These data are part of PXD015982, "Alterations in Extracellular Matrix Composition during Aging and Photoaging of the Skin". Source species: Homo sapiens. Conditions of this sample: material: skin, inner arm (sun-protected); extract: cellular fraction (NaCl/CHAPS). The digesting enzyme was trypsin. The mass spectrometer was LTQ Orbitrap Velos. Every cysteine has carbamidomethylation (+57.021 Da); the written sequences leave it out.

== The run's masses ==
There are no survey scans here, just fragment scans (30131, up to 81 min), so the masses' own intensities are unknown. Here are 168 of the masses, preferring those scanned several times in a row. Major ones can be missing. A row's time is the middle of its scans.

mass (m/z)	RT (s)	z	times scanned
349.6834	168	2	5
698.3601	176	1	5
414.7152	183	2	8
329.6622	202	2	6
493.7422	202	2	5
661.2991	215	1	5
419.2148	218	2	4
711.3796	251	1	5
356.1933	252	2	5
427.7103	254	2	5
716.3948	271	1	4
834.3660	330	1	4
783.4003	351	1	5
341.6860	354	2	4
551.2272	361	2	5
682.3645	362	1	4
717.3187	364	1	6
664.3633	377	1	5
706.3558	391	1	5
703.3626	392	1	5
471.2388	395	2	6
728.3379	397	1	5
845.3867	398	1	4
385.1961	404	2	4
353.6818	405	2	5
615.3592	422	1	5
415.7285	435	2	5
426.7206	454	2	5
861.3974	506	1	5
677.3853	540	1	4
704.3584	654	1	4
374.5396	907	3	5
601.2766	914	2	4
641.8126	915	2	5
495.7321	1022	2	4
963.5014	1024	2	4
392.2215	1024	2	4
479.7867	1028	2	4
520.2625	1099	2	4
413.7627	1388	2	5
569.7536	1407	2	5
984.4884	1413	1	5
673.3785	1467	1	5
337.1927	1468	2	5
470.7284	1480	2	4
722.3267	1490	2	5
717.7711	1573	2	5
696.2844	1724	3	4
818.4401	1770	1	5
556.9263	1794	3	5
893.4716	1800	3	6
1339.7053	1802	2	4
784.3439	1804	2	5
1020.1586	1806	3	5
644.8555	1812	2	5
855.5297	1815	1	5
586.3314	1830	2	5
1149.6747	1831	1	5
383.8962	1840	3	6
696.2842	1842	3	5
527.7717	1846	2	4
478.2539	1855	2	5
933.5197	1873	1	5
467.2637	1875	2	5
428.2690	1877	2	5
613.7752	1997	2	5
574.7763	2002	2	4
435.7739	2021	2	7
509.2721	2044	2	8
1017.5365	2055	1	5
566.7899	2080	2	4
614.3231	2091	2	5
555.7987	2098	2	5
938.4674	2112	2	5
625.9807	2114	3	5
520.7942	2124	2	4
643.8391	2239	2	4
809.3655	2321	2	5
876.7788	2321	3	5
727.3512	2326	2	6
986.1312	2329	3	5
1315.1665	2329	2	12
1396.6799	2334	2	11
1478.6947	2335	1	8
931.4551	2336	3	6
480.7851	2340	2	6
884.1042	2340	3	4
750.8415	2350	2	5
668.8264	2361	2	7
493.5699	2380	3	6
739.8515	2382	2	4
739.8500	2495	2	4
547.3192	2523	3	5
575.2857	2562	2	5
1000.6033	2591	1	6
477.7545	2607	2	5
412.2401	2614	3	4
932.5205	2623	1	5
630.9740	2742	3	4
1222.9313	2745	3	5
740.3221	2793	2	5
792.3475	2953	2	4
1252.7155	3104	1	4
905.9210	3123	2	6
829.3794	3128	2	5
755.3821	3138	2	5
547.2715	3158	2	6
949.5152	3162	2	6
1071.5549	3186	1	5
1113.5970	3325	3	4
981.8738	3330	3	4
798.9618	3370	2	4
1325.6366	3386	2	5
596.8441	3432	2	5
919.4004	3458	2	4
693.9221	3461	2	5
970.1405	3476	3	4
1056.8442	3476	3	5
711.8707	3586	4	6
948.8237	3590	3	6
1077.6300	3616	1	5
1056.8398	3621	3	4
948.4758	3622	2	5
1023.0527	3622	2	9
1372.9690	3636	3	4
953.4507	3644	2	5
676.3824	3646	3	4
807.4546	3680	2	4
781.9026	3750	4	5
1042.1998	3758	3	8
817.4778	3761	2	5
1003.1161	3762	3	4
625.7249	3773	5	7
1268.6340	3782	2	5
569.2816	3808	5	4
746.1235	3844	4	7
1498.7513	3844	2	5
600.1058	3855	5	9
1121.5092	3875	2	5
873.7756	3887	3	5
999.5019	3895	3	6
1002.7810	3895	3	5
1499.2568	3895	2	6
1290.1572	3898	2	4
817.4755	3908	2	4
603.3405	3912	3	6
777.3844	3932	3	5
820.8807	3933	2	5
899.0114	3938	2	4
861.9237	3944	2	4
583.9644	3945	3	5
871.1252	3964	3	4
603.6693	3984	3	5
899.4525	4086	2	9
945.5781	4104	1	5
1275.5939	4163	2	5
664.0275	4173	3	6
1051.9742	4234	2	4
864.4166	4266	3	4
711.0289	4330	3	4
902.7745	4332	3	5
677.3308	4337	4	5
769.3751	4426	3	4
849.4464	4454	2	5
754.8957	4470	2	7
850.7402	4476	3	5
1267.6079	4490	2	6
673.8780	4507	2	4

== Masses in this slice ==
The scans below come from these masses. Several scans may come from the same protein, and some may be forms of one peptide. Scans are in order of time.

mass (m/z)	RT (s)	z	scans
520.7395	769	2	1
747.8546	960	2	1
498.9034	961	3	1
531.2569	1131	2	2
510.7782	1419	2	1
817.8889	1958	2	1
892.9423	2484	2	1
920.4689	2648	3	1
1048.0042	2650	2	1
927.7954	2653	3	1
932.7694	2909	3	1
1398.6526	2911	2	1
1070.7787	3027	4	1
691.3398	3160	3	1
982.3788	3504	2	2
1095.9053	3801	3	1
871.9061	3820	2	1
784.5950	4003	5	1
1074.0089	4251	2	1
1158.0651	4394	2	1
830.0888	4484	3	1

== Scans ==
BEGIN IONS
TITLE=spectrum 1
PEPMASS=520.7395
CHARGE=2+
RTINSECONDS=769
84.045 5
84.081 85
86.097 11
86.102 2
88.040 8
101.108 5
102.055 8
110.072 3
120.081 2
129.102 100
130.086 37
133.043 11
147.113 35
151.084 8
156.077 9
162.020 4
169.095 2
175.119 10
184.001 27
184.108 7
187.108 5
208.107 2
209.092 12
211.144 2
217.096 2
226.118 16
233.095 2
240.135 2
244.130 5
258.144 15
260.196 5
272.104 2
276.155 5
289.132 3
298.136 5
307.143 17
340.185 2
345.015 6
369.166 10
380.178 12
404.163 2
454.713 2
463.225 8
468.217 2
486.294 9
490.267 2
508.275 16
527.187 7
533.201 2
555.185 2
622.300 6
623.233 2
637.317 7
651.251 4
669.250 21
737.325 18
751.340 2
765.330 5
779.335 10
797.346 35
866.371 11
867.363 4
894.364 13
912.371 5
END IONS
Best hit: DKCEPLEK plus a sodium ion in place of a proton (+21.982 Da), site not determined
Estimated confidence: strong
Labelled peaks: 147.11 [y1], 276.16 [y2], 486.29 [y4], 637.32 [y5], 797.35 [y6], 463.23 [y7 2+], 244.13 [b2], 404.16 [b3], 555.19 [b4], 765.33 [b6], 894.36 [b7], 129.10 [y1-H2O], 130.09 [y1-NH3], 258.14 [y2-H2O], 779.34 [y6-H2O], 454.71 [y7-NH3 2+], 226.12 [b2-H2O], 88.04 [a1], 527.19 [a4], 737.33 [a6], 866.37 [a7], 340.19 [internal-PLE], 84.05 [immonium E-H2O], 84.08 [immonium K-NH3], 86.10 [immonium L/I], 101.11 [immonium K], 102.06 [immonium E], 133.04 [immonium C(cam)]

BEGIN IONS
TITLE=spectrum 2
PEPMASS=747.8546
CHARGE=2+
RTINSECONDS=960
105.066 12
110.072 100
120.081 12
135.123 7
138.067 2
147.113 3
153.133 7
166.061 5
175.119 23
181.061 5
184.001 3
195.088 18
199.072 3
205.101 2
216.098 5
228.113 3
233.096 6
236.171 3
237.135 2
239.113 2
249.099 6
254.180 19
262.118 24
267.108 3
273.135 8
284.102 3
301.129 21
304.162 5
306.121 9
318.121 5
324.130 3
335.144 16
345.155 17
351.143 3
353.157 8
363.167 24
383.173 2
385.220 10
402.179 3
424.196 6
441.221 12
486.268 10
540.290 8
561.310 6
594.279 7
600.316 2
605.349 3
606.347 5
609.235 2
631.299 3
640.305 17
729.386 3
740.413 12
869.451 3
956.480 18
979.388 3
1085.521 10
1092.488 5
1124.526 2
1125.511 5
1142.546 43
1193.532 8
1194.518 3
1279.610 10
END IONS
Best hit: SQHGESESIVHER
Estimated confidence: strong
Labelled peaks: 175.12 [y1], 304.16 [y2], 441.22 [y3], 540.29 [y4], 740.41 [y6], 869.45 [y7], 956.48 [y8], 1085.52 [y9], 1142.55 [y10], 1279.61 [y11], 640.31 [y11 2+], 216.10 [b2], 353.16 [b3], 424.20 [y3-NH3], 1124.53 [y10-H2O], 1125.51 [y10-NH3], 631.30 [y11-H2O 2+], 199.07 [b2-NH3], 335.14 [b3-H2O], 195.09 [internal-HG], 237.14 [internal-VH], 239.11 [internal-HE-CO], 249.10 [internal-HE-H2O], 267.11 [internal-HE], 306.12 [internal-HGE-H2O], 324.13 [internal-HGE], 110.07 [immonium H]

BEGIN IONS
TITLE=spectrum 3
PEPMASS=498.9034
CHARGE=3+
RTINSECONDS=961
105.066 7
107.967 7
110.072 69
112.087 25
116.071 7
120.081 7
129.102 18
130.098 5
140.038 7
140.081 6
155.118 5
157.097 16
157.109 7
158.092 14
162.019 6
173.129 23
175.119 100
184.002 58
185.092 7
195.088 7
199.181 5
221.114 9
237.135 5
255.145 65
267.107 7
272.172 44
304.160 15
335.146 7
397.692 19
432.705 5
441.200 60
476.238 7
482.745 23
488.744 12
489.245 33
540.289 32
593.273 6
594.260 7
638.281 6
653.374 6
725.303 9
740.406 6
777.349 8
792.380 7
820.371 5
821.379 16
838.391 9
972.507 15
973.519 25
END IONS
The same neutral mass as scan 2, at another charge and at about the same time. The peaks in common include that scan's y1, y2, y4 and y6.
Best hit: SQHGESESIVHER
Estimated confidence: very strong
Labelled peaks: 175.12 [y1], 304.16 [y2], 221.11 [y3 2+], 540.29 [y4], 653.37 [y5], 740.41 [y6], 157.11 [y1-H2O], 158.09 [y1-NH3], 335.15 [b3-H2O], 110.07 [immonium H], 112.09 [immonium R-NH3]

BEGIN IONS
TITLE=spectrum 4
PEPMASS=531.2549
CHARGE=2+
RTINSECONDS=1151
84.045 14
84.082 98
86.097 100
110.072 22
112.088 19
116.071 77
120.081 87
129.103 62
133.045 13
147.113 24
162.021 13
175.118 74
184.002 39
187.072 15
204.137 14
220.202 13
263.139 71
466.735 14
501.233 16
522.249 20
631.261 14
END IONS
Best hit: unidentified

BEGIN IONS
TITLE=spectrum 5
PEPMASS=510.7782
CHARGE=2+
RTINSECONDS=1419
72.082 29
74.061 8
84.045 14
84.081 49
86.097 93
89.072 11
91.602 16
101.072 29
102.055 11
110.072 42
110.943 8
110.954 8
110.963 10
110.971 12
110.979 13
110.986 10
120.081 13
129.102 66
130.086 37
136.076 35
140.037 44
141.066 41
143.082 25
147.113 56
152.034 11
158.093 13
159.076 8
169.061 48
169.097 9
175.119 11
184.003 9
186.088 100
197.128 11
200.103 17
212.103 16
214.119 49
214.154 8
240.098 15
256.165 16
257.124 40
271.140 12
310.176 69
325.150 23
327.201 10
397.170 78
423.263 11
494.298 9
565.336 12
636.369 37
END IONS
Best hit: ANAQAAALYK
Estimated confidence: very strong
Labelled peaks: 147.11 [y1], 310.18 [y2], 423.26 [y3], 494.30 [y4], 565.34 [y5], 636.37 [y6], 186.09 [b2], 257.12 [b3], 129.10 [y1-H2O], 130.09 [y1-NH3], 169.06 [b2-NH3], 240.10 [b3-NH3], 158.09 [a2], 143.08 [internal-AA], 200.10 [internal-AQ], 214.12 [internal-AAA], 256.17 [internal-AAL], 271.14 [internal-AQA], 327.20 [internal-AAAL], 84.05 [immonium Q-NH3], 84.08 [immonium K-NH3], 86.10 [immonium L/I], 101.07 [immonium Q], 136.08 [immonium Y]

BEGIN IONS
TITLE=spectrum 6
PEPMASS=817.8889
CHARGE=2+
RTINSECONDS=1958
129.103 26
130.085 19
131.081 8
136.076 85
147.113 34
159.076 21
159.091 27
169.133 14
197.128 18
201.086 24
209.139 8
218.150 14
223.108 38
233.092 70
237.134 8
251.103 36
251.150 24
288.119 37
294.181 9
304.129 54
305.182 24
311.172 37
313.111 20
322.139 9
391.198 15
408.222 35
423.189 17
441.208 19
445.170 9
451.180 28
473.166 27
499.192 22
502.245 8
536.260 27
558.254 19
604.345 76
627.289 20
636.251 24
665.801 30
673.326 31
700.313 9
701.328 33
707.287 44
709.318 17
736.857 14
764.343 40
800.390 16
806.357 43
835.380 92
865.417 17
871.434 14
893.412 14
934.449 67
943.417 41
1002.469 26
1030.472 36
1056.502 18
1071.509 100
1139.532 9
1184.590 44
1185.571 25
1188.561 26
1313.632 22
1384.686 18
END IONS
Best hit: unidentified

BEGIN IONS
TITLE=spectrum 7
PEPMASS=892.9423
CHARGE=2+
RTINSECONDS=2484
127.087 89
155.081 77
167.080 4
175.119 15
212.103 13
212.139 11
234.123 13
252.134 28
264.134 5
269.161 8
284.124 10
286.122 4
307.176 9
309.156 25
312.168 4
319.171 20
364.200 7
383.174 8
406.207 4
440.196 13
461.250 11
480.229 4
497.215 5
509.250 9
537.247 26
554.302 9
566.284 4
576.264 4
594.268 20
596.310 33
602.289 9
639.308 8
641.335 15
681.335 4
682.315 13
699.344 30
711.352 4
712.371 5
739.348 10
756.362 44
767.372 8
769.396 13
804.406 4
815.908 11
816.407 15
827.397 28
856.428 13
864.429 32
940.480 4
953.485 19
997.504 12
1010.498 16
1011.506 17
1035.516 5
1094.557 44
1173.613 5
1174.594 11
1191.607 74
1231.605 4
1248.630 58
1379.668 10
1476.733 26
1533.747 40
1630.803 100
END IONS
Best hit: GPPGPMGPPGLAGPPGESGR
Estimated confidence: very strong
Labelled peaks: 175.12 [y1], 319.17 [y3], 602.29 [y6], 699.34 [y7], 756.36 [y8], 827.40 [y9], 940.48 [y10], 997.50 [y11], 1094.56 [y12], 1191.61 [y13], 596.31 [y13 2+], 1248.63 [y14], 1379.67 [y15], 1476.73 [y16], 1533.75 [y17], 767.37 [y17 2+], 1630.80 [y18], 815.91 [y18 2+], 864.43 [y19 2+], 155.08 [b2], 252.13 [b3], 309.16 [b4], 406.21 [b5], 537.25 [b6], 594.27 [b7], 681.34 [y7-H2O], 682.32 [y7-NH3], 1173.61 [y13-H2O], 1174.59 [y13-NH3], 1231.61 [y14-NH3], 234.12 [b3-H2O], 576.26 [b7-H2O], 1011.51 [b12-H2O], 127.09 [a2], 509.25 [a6], 284.12 [internal-PGE], 286.12 [internal-GPM], 383.17 [internal-PGPM], 440.20 [internal-PGPMG], 480.23 [internal-PPGPM], 816.41 [y18 2+ iso1]

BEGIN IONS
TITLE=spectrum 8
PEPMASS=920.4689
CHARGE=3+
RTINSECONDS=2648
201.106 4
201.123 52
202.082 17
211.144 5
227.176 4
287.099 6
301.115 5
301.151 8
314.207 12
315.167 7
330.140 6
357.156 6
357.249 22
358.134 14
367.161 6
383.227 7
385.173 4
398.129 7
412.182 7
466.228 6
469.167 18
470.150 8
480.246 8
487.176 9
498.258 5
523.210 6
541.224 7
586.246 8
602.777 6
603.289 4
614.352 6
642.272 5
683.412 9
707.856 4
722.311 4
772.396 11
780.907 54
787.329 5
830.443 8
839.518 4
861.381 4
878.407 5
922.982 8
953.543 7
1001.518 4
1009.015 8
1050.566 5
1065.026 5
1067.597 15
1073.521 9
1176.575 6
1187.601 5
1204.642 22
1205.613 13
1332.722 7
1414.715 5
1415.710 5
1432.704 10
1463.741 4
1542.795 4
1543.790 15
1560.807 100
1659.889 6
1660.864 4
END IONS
Best hit: SLLSNVEGDNAVPMQHNNRPTQPLK
Estimated confidence: very strong
Labelled peaks: 357.25 [y3], 683.41 [y6], 839.52 [y7], 953.54 [y8], 1067.60 [y9], 1204.64 [y10], 1332.72 [y11], 1463.74 [y12], 1560.81 [y13], 780.91 [y13 2+], 1659.89 [y14], 830.44 [y14 2+], 922.98 [y16 2+], 1009.02 [y18 2+], 1073.52 [y19 2+], 201.12 [b2], 314.21 [b3], 614.35 [b6], 1050.57 [y9-NH3], 1542.80 [y13-H2O], 1543.79 [y13-NH3], 772.40 [y13-NH3 2+], 1065.03 [y19-NH3 2+], 383.23 [b4-H2O], 498.26 [b5-NH3], 202.08 [internal-SN], 211.14 [internal-PL], 227.18 [internal-LL], 287.10 [internal-GDN], 301.12 [internal-DNA], 301.15 [internal-SNV], 315.17 [internal-LSN], 358.13 [internal-GDNA]

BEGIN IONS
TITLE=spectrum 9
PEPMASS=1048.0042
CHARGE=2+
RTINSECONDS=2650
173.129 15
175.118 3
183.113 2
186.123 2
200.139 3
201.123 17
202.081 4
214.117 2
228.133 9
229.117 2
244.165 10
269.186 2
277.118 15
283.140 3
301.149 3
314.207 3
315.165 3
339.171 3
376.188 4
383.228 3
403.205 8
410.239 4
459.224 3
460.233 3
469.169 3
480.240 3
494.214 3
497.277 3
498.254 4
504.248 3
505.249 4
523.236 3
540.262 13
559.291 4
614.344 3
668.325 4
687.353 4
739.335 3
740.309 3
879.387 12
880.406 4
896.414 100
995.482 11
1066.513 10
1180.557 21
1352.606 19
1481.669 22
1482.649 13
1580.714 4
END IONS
Relative to scan 8, this peptide measures about 664.39 Da lighter. Shared peaks include scan 8's b2, b3 and b6. Moved by the same mass: that scan's y9 to 403.21 (y3 here), y10 to 540.26 (y4 here), y11 to 668.33 (y5 here), y13 to 896.41 (y7 here), y14 to 995.48 (y8 here).
Best hit: SLLSNVEGDNAVPMQHNNR
Estimated confidence: very strong
Labelled peaks: 175.12 [y1], 403.21 [y3], 540.26 [y4], 668.33 [y5], 896.41 [y7], 995.48 [y8], 1066.51 [y9], 1180.56 [y10], 1352.61 [y12], 1481.67 [y13], 1580.71 [y14], 201.12 [b2], 314.21 [b3], 614.34 [b6], 523.24 [y4-NH3], 879.39 [y7-NH3], 183.11 [b2-H2O], 383.23 [b4-H2O], 497.28 [b5-H2O], 498.25 [b5-NH3], 173.13 [a2], 186.12 [internal-NV-CO], 202.08 [internal-SN], 214.12 [internal-NV], 229.12 [internal-VE], 283.14 [internal-SNV-H2O], 301.15 [internal-SNV], 315.17 [internal-LSN], 494.21 [internal-PMQH]

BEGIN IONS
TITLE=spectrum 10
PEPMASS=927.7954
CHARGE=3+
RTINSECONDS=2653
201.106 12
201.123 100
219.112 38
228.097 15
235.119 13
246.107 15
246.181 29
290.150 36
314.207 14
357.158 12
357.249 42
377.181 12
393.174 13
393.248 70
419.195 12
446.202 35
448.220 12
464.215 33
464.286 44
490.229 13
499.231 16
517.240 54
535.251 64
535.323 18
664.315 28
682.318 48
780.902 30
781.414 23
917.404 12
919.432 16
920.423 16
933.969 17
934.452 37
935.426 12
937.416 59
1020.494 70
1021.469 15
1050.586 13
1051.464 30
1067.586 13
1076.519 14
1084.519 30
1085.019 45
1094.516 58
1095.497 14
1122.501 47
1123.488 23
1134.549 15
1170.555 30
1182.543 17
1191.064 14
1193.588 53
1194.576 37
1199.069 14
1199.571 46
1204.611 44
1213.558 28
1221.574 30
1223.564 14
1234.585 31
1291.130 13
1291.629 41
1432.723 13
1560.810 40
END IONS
Best hit: SLLSNVEGDNAVPMQHNNRPTQPLK, carrying a sodium ion in place of a proton (+21.982 Da) at an undetermined site
Estimated confidence: weak
Labelled peaks: 357.25 [y3], 1067.59 [y9], 1560.81 [y13], 780.90 [y13 2+], 1084.52 [y19 2+], 1191.06 [y21 2+], 1234.59 [y22 2+], 1291.13 [y23 2+], 201.12 [b2], 314.21 [b3], 937.42 [b9], 1051.46 [b10], 1122.50 [b11], 1221.57 [b12], 1182.54 [y21-NH3 2+], 357.16 [internal-PMQ], 1085.02 [y19 2+ iso1]

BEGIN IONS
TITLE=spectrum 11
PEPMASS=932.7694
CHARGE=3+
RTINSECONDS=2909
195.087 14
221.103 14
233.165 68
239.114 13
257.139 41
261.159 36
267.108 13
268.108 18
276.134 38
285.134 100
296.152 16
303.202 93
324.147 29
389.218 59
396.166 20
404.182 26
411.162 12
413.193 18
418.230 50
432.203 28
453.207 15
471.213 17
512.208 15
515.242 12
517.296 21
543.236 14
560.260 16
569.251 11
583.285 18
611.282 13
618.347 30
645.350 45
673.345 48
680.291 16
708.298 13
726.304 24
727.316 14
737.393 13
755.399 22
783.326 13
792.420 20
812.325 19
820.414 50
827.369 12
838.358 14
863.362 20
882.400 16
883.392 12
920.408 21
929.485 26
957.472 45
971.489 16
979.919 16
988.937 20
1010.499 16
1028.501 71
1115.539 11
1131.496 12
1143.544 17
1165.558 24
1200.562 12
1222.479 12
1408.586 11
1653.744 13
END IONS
Best hit: LFQFHFHWGSTNEHGSEHTVDGVK
Estimated confidence: very strong
Labelled peaks: 303.20 [y3], 418.23 [y4], 517.30 [y5], 618.35 [y6], 755.40 [y7], 971.49 [y9], 1028.50 [y10], 1165.56 [y11], 583.29 [y11 2+], 1653.74 [y16], 827.37 [y16 2+], 920.41 [y17 2+], 988.94 [y18 2+], 261.16 [b2], 389.22 [b3], 673.35 [b5], 820.41 [b6], 957.47 [b7], 1143.54 [b8], 1200.56 [b9], 737.39 [y7-H2O], 1010.50 [y10-H2O], 1131.50 [b19-H2O 2+], 233.17 [a2], 645.35 [a5], 792.42 [a6], 195.09 [internal-HG], 221.10 [internal-HT-H2O], 239.11 [internal-HT], 257.14 [internal-FH-CO], 267.11 [internal-EH], 276.13 [internal-FQ], 285.13 [internal-FH], 296.15 [internal-HW-CO], 324.15 [internal-HW], 411.16 [internal-EHGS], 413.19 [internal-QFH], 432.20 [internal-FHF], 453.21 [internal-HTVD], 471.21 [internal-FHW], 560.26 [internal-FQFH]

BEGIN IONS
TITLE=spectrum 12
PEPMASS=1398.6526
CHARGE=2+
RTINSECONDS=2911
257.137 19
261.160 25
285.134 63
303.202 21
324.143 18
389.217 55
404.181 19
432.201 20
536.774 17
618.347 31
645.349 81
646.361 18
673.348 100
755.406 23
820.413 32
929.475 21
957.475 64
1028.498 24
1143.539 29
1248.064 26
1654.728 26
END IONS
Same neutral mass as scan 11, at another charge and at about the same time. Recurring here: that scan's b5, b6, b7, b8, y3, y6, y7 and y10.
Best hit: LFQFHFHWGSTNEHGSEHTVDGVK
Estimated confidence: strong
Labelled peaks: 303.20 [y3], 618.35 [y6], 755.41 [y7], 1028.50 [y10], 261.16 [b2], 389.22 [b3], 673.35 [b5], 820.41 [b6], 957.48 [b7], 1143.54 [b8], 645.35 [a5], 929.48 [a7], 257.14 [internal-FH-CO], 285.13 [internal-FH], 324.14 [internal-HW], 432.20 [internal-FHF]

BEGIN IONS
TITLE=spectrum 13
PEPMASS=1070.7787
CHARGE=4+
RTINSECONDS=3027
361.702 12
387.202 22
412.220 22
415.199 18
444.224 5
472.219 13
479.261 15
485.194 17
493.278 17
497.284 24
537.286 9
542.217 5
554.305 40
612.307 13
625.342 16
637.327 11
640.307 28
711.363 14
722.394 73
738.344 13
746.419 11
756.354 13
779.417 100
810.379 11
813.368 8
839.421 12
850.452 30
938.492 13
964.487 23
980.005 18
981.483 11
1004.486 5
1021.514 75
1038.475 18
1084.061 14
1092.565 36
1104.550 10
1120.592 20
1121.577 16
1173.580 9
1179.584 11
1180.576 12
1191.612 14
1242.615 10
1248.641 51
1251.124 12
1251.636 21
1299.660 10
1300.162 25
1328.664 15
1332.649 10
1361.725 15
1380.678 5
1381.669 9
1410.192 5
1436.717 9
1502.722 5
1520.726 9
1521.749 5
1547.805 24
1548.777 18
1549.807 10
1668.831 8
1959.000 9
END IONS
Best hit: none found

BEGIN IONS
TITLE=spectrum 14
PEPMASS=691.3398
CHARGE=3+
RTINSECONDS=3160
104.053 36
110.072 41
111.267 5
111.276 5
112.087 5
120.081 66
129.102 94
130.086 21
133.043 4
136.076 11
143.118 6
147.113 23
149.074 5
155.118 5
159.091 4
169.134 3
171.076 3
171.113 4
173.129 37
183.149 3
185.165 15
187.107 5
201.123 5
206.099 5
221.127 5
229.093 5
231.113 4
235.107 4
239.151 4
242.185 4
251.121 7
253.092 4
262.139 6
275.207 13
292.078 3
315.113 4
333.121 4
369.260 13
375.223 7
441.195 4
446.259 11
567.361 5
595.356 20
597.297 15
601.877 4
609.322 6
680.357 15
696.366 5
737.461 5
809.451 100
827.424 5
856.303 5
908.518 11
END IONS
Best hit: KGQVPAEVVPDPM(+15.99)DMSLDK
Estimated confidence: weak
Competing matches: KGQVPAEVVPDPMDM(+15.99)SLDK [very weak]
The doubt is over which residue is modified.
Labelled peaks, taking the likeliest candidate: 147.11 [y1], 262.14 [y2], 375.22 [y3], 809.45 [b8], 908.52 [b9], 129.10 [y1-H2O], 130.09 [y1-NH3], 104.05 [immonium M]

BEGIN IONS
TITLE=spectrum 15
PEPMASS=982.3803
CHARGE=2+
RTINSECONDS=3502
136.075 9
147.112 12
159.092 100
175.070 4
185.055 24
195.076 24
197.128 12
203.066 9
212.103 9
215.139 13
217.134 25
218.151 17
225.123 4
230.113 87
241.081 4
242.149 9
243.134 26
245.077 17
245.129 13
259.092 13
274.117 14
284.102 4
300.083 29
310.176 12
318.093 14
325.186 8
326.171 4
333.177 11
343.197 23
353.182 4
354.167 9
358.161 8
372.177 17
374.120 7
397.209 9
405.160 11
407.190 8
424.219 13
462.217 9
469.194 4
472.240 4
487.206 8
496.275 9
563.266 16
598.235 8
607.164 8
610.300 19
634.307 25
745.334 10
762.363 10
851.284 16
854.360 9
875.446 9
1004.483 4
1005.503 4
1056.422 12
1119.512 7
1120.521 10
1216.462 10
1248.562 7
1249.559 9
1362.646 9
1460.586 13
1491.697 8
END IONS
Best hit: DSDWPFCSDEDWNYK
Estimated confidence: very strong
Labelled peaks: 147.11 [y1], 310.18 [y2], 424.22 [y3], 610.30 [y4], 854.36 [y6], 1056.42 [y8], 1216.46 [y9], 1460.59 [y11], 203.07 [b2], 318.09 [b3], 407.19 [y3-NH3], 185.06 [b2-H2O], 300.08 [b3-H2O], 175.07 [a2], 405.16 [internal-PFC], 136.08 [immonium Y], 159.09 [immonium W]
Probable co-eluting peptide: TQLEELEDELQATEDAK, 2+, precursor 981.46. Ions: 218.15 [y2], 230.11 [b2], 333.18 [y3], 343.20 [b3], 462.22 [y4], 472.24 [b4], 563.27 [y5], 634.31 [y6], 762.36 [y7], 875.45 [y8], 1004.48 [y9], 1119.51 [y10], 1248.56 [y11]

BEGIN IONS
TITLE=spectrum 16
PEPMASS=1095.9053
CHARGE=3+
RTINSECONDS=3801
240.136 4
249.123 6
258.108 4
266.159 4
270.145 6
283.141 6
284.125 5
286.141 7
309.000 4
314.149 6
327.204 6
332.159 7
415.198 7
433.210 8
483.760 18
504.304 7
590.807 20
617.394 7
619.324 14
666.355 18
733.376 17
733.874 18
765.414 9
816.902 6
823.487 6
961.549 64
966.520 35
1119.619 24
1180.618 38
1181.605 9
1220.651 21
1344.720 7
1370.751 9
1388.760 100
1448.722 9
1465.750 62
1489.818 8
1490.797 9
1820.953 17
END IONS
Best hit: RPIHLSFDVDGLDPSFTPATGTPVVGGLTYR
Estimated confidence: strong
Labelled peaks: 666.36 [y6], 765.41 [y7], 961.55 [y9], 1119.62 [y11], 1220.65 [y12], 1388.76 [y14], 1489.82 [y15], 1820.95 [y18], 504.30 [b4], 617.39 [b5], 966.52 [b8], 483.76 [b8 2+], 1180.62 [b10], 590.81 [b10 2+], 619.32 [b11 2+], 1465.75 [b13], 733.38 [b13 2+], 1370.75 [y14-H2O], 1448.72 [b13-NH3], 816.90 [b15-NH3 2+], 249.12 [internal-FT], 270.15 [internal-TPA], 286.14 [internal-DGL], 314.15 [internal-PSF-H2O], 327.20 [internal-VGGL], 332.16 [internal-PSF], 433.21 [internal-PSFT], 733.87 [b13 2+ iso1]

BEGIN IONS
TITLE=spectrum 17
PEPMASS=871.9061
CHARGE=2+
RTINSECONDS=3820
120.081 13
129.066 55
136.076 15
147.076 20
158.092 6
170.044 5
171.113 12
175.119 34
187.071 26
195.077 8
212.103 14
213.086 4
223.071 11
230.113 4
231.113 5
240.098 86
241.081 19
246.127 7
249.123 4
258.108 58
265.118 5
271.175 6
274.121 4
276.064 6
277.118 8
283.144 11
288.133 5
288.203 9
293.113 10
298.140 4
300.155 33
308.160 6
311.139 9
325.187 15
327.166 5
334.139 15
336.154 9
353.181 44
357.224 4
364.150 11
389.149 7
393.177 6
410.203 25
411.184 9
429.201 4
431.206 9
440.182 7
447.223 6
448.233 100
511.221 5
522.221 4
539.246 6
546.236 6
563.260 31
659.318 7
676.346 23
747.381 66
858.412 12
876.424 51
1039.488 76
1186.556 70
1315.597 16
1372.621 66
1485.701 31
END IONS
Best hit: EQLGEFYEALDCLR
Estimated confidence: very strong
Labelled peaks: 175.12 [y1], 288.20 [y2], 448.23 [y3], 563.26 [y4], 676.35 [y5], 747.38 [y6], 876.42 [y7], 1039.49 [y8], 1186.56 [y9], 1315.60 [y10], 1372.62 [y11], 1485.70 [y12], 258.11 [b2], 158.09 [y1-NH3], 271.18 [y2-NH3], 431.21 [y3-NH3], 546.24 [y4-NH3], 659.32 [y5-NH3], 858.41 [y7-H2O], 240.10 [b2-H2O], 241.08 [b2-NH3], 353.18 [b3-H2O], 410.20 [b4-H2O], 411.18 [b4-NH3], 539.25 [b5-H2O], 230.11 [a2], 171.11 [internal-LG], 187.07 [internal-GE], 246.13 [internal-CL-CO], 249.12 [internal-EF-CO], 265.12 [internal-YE-CO], 274.12 [internal-CL], 276.06 [internal-DC], 277.12 [internal-EF], 283.14 [internal-FY-CO], 293.11 [internal-YE], 300.16 [internal-LGE], 311.14 [internal-FY], 334.14 [internal-GEF], 364.15 [internal-YEA], 389.15 [internal-LDC], 429.20 [internal-EALD], 440.18 [internal-EFY], 447.22 [internal-LGEF], 511.22 [internal-FYEA], 120.08 [immonium F], 136.08 [immonium Y]

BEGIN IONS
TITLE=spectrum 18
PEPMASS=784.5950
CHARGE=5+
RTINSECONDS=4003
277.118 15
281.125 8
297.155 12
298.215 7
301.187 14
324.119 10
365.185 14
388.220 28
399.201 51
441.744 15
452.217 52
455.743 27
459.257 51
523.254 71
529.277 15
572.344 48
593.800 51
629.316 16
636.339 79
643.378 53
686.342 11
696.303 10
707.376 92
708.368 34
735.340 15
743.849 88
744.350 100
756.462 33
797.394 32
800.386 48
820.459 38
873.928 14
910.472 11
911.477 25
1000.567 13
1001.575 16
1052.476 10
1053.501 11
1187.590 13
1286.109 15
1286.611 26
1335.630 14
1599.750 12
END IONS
Best hit: YGVKPHDIFEANDLFENTNHTQVQSTLLALASM(+15.99)AK
Estimated confidence: very strong
Labelled peaks: 365.19 [y3], 452.22 [y4], 523.25 [y5], 636.34 [y6], 707.38 [y7], 820.46 [y8], 797.39 [b7], 399.20 [b7 2+], 910.47 [b8], 455.74 [b8 2+], 529.28 [b9 2+], 593.80 [b10 2+], 629.32 [b11 2+], 686.34 [b12 2+], 743.85 [b13 2+], 800.39 [b14 2+], 873.93 [b15 2+], 1286.11 [b22 2+], 1335.63 [b23 2+], 301.19 [y3-CH4SO], 388.22 [y4-CH4SO], 459.26 [y5-CH4SO], 572.34 [y6-CH4SO], 643.38 [y7-CH4SO], 756.46 [y8-CH4SO], 735.34 [b13-NH3 2+], 277.12 [internal-FE], 298.22 [internal-LLA], 744.35 [b13 2+ iso1], 1286.61 [b22 2+ iso1]

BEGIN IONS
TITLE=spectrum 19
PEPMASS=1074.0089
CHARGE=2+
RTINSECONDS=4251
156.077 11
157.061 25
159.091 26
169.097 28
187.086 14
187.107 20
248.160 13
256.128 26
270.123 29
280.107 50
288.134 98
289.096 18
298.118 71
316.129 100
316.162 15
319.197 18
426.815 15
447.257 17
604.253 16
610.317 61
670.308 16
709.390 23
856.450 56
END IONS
Best hit: EWVSPAFCQWFVYQATK
Estimated confidence: very strong
Labelled peaks: 248.16 [y2], 319.20 [y3], 447.26 [y4], 610.32 [y5], 709.39 [y6], 856.45 [y7], 316.13 [b2], 670.31 [b6], 298.12 [b2-H2O], 288.13 [a2], 169.10 [internal-PA], 187.11 [internal-VS], 256.13 [internal-SPA], 289.10 [internal-CQ], 604.25 [internal-PAFCQ], 159.09 [immonium W]

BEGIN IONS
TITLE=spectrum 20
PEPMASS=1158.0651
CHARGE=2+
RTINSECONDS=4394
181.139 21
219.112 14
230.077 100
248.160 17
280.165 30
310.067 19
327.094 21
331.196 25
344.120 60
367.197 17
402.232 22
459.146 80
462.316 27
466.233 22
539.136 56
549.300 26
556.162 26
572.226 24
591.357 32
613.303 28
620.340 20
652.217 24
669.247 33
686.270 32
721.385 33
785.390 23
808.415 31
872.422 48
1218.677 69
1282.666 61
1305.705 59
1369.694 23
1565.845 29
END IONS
Best hit: NDNDNIFLSPLSISTAFAM(+15.99)TK
Estimated confidence: very strong
Labelled peaks: 248.16 [y2], 466.23 [y4], 613.30 [y5], 785.39 [y7], 872.42 [y8], 1282.67 [y12], 1369.69 [y13], 230.08 [b2], 344.12 [b3], 459.15 [b4], 686.27 [b6], 331.20 [y3-CH4SO], 402.23 [y4-CH4SO], 549.30 [y5-CH4SO], 620.34 [y6-CH4SO], 721.39 [y7-CH4SO], 808.42 [y8-CH4SO], 1218.68 [y12-CH4SO], 1305.71 [y13-CH4SO], 327.09 [b3-NH3], 556.16 [b5-NH3], 669.25 [b6-NH3], 219.11 [internal-AF]

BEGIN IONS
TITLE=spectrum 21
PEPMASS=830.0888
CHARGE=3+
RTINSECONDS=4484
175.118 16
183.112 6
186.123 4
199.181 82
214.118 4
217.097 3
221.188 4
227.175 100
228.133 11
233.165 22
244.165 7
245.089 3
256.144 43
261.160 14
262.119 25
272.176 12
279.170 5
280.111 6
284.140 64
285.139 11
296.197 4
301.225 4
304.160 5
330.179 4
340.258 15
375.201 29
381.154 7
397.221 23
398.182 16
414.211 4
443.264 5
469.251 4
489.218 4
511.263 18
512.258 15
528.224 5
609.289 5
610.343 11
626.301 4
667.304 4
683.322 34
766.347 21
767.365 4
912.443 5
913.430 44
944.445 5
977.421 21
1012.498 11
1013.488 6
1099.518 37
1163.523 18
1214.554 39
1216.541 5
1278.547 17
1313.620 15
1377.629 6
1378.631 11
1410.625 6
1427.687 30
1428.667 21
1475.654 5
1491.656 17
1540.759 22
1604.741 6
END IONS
Best hit: ILLFNPWLNVDSVFM(+15.99)GNHAER
Estimated confidence: very strong
Labelled peaks: 175.12 [y1], 304.16 [y2], 375.20 [y3], 512.26 [y4], 626.30 [y5], 683.32 [y6], 977.42 [y8], 489.22 [y8 2+], 1163.52 [y10], 1278.55 [y11], 1377.63 [y12], 1491.66 [y13], 1604.74 [y14], 944.45 [y16 2+], 227.18 [b2], 340.26 [b3], 913.43 [y8-CH4SO], 1012.50 [y9-CH4SO], 1214.55 [y11-CH4SO], 1313.62 [y12-CH4SO], 912.44 [y16-CH4SO 2+], 199.18 [a2], 397.22 [internal-PWL], 398.18 [internal-NPW], 414.21 [internal-WLN], 511.26 [internal-NPWL]

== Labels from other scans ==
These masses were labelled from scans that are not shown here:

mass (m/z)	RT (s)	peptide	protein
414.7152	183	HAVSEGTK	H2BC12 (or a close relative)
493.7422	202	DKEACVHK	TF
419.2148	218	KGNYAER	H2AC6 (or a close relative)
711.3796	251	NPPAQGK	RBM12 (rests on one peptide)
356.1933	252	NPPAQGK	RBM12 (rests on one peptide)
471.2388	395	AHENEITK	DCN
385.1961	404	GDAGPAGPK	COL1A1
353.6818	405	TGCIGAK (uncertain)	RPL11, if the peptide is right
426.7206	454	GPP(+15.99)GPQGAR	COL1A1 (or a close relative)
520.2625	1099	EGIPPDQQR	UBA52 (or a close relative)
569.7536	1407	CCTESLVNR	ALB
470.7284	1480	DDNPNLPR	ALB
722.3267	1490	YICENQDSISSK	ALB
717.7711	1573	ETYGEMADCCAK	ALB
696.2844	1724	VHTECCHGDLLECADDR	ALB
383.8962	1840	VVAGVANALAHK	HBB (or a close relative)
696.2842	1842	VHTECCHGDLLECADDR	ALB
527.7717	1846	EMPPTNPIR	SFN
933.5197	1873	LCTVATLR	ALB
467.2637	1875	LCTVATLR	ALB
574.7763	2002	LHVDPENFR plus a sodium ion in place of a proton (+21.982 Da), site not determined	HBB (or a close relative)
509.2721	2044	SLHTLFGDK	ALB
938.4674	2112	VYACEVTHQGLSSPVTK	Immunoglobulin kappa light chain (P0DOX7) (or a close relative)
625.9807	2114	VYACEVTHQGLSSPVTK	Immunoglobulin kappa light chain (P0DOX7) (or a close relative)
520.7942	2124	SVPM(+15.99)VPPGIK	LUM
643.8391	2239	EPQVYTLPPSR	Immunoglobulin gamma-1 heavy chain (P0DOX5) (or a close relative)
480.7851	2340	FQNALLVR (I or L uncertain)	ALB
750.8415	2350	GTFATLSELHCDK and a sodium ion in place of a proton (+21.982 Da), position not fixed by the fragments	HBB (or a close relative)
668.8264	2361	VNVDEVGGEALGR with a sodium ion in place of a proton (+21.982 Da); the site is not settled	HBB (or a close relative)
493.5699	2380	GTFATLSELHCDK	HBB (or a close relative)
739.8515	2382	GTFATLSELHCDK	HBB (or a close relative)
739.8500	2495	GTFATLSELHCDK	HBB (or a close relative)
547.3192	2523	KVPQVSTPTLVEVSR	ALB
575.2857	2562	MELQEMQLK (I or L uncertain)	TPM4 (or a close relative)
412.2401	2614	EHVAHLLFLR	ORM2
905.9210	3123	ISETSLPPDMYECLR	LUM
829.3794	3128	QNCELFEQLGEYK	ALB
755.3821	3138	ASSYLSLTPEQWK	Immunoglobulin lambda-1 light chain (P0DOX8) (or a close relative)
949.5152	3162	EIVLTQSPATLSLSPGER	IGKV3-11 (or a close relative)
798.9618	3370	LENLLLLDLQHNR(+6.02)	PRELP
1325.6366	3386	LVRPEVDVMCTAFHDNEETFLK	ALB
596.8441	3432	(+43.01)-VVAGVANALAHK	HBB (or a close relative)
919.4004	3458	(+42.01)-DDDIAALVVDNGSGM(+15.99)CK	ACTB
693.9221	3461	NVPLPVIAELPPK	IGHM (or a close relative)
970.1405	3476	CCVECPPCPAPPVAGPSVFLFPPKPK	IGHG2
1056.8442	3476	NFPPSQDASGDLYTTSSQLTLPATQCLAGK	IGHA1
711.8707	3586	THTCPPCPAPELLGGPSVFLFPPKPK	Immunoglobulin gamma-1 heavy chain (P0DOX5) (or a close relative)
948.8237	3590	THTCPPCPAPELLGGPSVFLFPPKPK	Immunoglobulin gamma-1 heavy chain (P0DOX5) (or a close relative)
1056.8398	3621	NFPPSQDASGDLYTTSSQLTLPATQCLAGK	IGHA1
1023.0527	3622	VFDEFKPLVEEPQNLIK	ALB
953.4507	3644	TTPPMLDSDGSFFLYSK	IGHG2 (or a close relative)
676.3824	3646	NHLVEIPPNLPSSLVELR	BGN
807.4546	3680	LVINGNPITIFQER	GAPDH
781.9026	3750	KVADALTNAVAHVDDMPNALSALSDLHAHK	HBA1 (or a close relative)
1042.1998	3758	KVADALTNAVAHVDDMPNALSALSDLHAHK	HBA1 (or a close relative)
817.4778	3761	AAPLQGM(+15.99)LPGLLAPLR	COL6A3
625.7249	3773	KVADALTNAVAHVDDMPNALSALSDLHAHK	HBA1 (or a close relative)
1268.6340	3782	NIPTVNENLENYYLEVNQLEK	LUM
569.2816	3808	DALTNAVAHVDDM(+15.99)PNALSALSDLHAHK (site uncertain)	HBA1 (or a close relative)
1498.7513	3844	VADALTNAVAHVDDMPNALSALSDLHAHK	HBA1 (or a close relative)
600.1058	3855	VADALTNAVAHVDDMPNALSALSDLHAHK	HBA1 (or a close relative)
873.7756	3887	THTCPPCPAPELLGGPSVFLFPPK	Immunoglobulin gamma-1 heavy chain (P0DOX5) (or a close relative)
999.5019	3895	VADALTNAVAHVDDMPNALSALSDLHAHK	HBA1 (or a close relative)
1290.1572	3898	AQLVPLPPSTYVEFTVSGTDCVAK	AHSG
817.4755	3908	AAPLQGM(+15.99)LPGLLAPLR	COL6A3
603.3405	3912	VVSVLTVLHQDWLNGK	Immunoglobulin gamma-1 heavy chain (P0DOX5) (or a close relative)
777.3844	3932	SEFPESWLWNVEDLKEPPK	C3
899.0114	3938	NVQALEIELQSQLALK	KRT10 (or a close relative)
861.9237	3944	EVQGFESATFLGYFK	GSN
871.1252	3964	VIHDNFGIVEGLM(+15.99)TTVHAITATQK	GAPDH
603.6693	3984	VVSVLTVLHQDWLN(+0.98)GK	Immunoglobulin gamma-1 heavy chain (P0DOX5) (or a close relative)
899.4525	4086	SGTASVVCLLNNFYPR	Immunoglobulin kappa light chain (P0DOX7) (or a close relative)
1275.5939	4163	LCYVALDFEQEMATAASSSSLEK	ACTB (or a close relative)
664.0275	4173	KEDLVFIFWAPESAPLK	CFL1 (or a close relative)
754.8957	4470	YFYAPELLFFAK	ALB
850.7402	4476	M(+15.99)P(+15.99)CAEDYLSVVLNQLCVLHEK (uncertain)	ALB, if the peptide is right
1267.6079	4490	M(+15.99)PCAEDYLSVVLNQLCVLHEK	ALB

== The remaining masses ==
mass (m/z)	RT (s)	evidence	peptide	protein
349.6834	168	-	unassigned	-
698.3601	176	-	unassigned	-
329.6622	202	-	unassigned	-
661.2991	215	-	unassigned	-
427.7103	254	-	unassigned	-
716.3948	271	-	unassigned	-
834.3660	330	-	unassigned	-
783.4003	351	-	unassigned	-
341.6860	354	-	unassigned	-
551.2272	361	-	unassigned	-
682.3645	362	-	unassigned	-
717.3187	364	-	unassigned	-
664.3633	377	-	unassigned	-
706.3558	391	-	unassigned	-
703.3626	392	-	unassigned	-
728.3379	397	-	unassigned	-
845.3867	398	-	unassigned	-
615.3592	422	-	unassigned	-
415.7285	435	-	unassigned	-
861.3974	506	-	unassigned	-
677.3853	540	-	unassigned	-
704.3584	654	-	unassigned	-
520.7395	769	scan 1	DKCEPLEK, carrying a sodium ion in place of a proton (+21.982 Da) at an undetermined site	ORM1 (or a close relative)
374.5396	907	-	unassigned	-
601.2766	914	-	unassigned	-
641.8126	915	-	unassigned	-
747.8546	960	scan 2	SQHGESESIVHER	FLG2
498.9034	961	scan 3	SQHGESESIVHER	FLG2
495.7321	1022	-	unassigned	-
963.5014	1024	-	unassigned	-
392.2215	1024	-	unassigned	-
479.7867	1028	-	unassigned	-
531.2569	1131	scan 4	unassigned	-
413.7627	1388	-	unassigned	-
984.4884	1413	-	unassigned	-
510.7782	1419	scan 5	ANAQAAALYK	CAPG
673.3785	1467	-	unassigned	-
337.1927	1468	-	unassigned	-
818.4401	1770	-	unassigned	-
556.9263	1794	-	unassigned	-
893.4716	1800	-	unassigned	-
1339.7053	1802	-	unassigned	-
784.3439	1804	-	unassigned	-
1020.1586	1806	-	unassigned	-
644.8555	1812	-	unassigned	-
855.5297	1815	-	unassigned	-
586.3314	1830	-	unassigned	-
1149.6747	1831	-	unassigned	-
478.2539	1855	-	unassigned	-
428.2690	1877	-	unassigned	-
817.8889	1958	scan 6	unassigned	-
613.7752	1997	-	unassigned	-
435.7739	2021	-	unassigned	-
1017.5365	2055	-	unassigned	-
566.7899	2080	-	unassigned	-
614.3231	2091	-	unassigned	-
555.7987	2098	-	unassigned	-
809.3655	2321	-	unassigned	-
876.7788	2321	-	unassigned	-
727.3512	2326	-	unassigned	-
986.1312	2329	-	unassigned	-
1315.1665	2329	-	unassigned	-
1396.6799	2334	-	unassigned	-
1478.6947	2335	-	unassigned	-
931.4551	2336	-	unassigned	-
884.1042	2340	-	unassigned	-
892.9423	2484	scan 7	GPPGPMGPPGLAGPPGESGR	COL1A1
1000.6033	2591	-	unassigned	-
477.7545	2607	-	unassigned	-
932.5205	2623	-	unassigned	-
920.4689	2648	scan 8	SLLSNVEGDNAVPMQHNNRPTQPLK	CA1
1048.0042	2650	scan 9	SLLSNVEGDNAVPMQHNNR	CA1
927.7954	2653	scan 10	SLLSNVEGDNAVPMQHNNRPTQPLK + a sodium ion in place of a proton (+21.982 Da) (site open) (only a guess)	CA1, if the peptide is right
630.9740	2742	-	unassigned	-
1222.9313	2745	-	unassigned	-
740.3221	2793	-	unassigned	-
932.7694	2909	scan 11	LFQFHFHWGSTNEHGSEHTVDGVK	CA1
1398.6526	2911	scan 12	LFQFHFHWGSTNEHGSEHTVDGVK	CA1
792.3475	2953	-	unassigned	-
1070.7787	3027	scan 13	unassigned	-
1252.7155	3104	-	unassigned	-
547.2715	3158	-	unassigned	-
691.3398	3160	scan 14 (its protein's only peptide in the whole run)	KGQVPAEVVPDPM(+15.99)DMSLDK (site uncertain)	CLIP3 (rests on one peptide)
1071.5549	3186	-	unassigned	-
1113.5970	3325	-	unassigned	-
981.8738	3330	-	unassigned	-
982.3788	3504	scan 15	DSDWPFCSDEDWNYK	FGA
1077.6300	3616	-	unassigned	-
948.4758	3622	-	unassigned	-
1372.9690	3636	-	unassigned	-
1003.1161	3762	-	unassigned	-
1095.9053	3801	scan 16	RPIHLSFDVDGLDPSFTPATGTPVVGGLTYR	ARG1
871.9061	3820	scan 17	EQLGEFYEALDCLR	ORM1
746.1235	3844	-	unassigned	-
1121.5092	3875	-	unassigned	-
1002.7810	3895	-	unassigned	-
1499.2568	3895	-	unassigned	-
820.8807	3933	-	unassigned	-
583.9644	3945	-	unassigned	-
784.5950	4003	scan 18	YGVKPHDIFEANDLFENTNHTQVQSTLLALASM(+15.99)AK	CNN1
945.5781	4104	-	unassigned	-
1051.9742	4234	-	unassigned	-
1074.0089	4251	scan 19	EWVSPAFCQWFVYQATK	CPA3
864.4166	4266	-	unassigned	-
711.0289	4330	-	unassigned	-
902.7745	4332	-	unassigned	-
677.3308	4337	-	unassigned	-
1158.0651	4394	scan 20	NDNDNIFLSPLSISTAFAM(+15.99)TK	SERPINC1
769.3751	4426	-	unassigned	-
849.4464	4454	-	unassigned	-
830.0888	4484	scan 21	ILLFNPWLNVDSVFM(+15.99)GNHAER	TGM3
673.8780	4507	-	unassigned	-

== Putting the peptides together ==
- Scans 1 and 17: 2 peptides of Alpha-1-acid glycoprotein 1 (ORM1, P02763). These scans cover residues 154-167 and 181-188 of its 201 residues. 1 of the peptides could also come from a close relative.
- Scans 8, 9, 11 and 12: 3 peptides of Carbonic anhydrase 1 (CA1, P00915). These scans cover residues 91-114 and 229-253 of its 261 residues. Scan 10 may belong here too.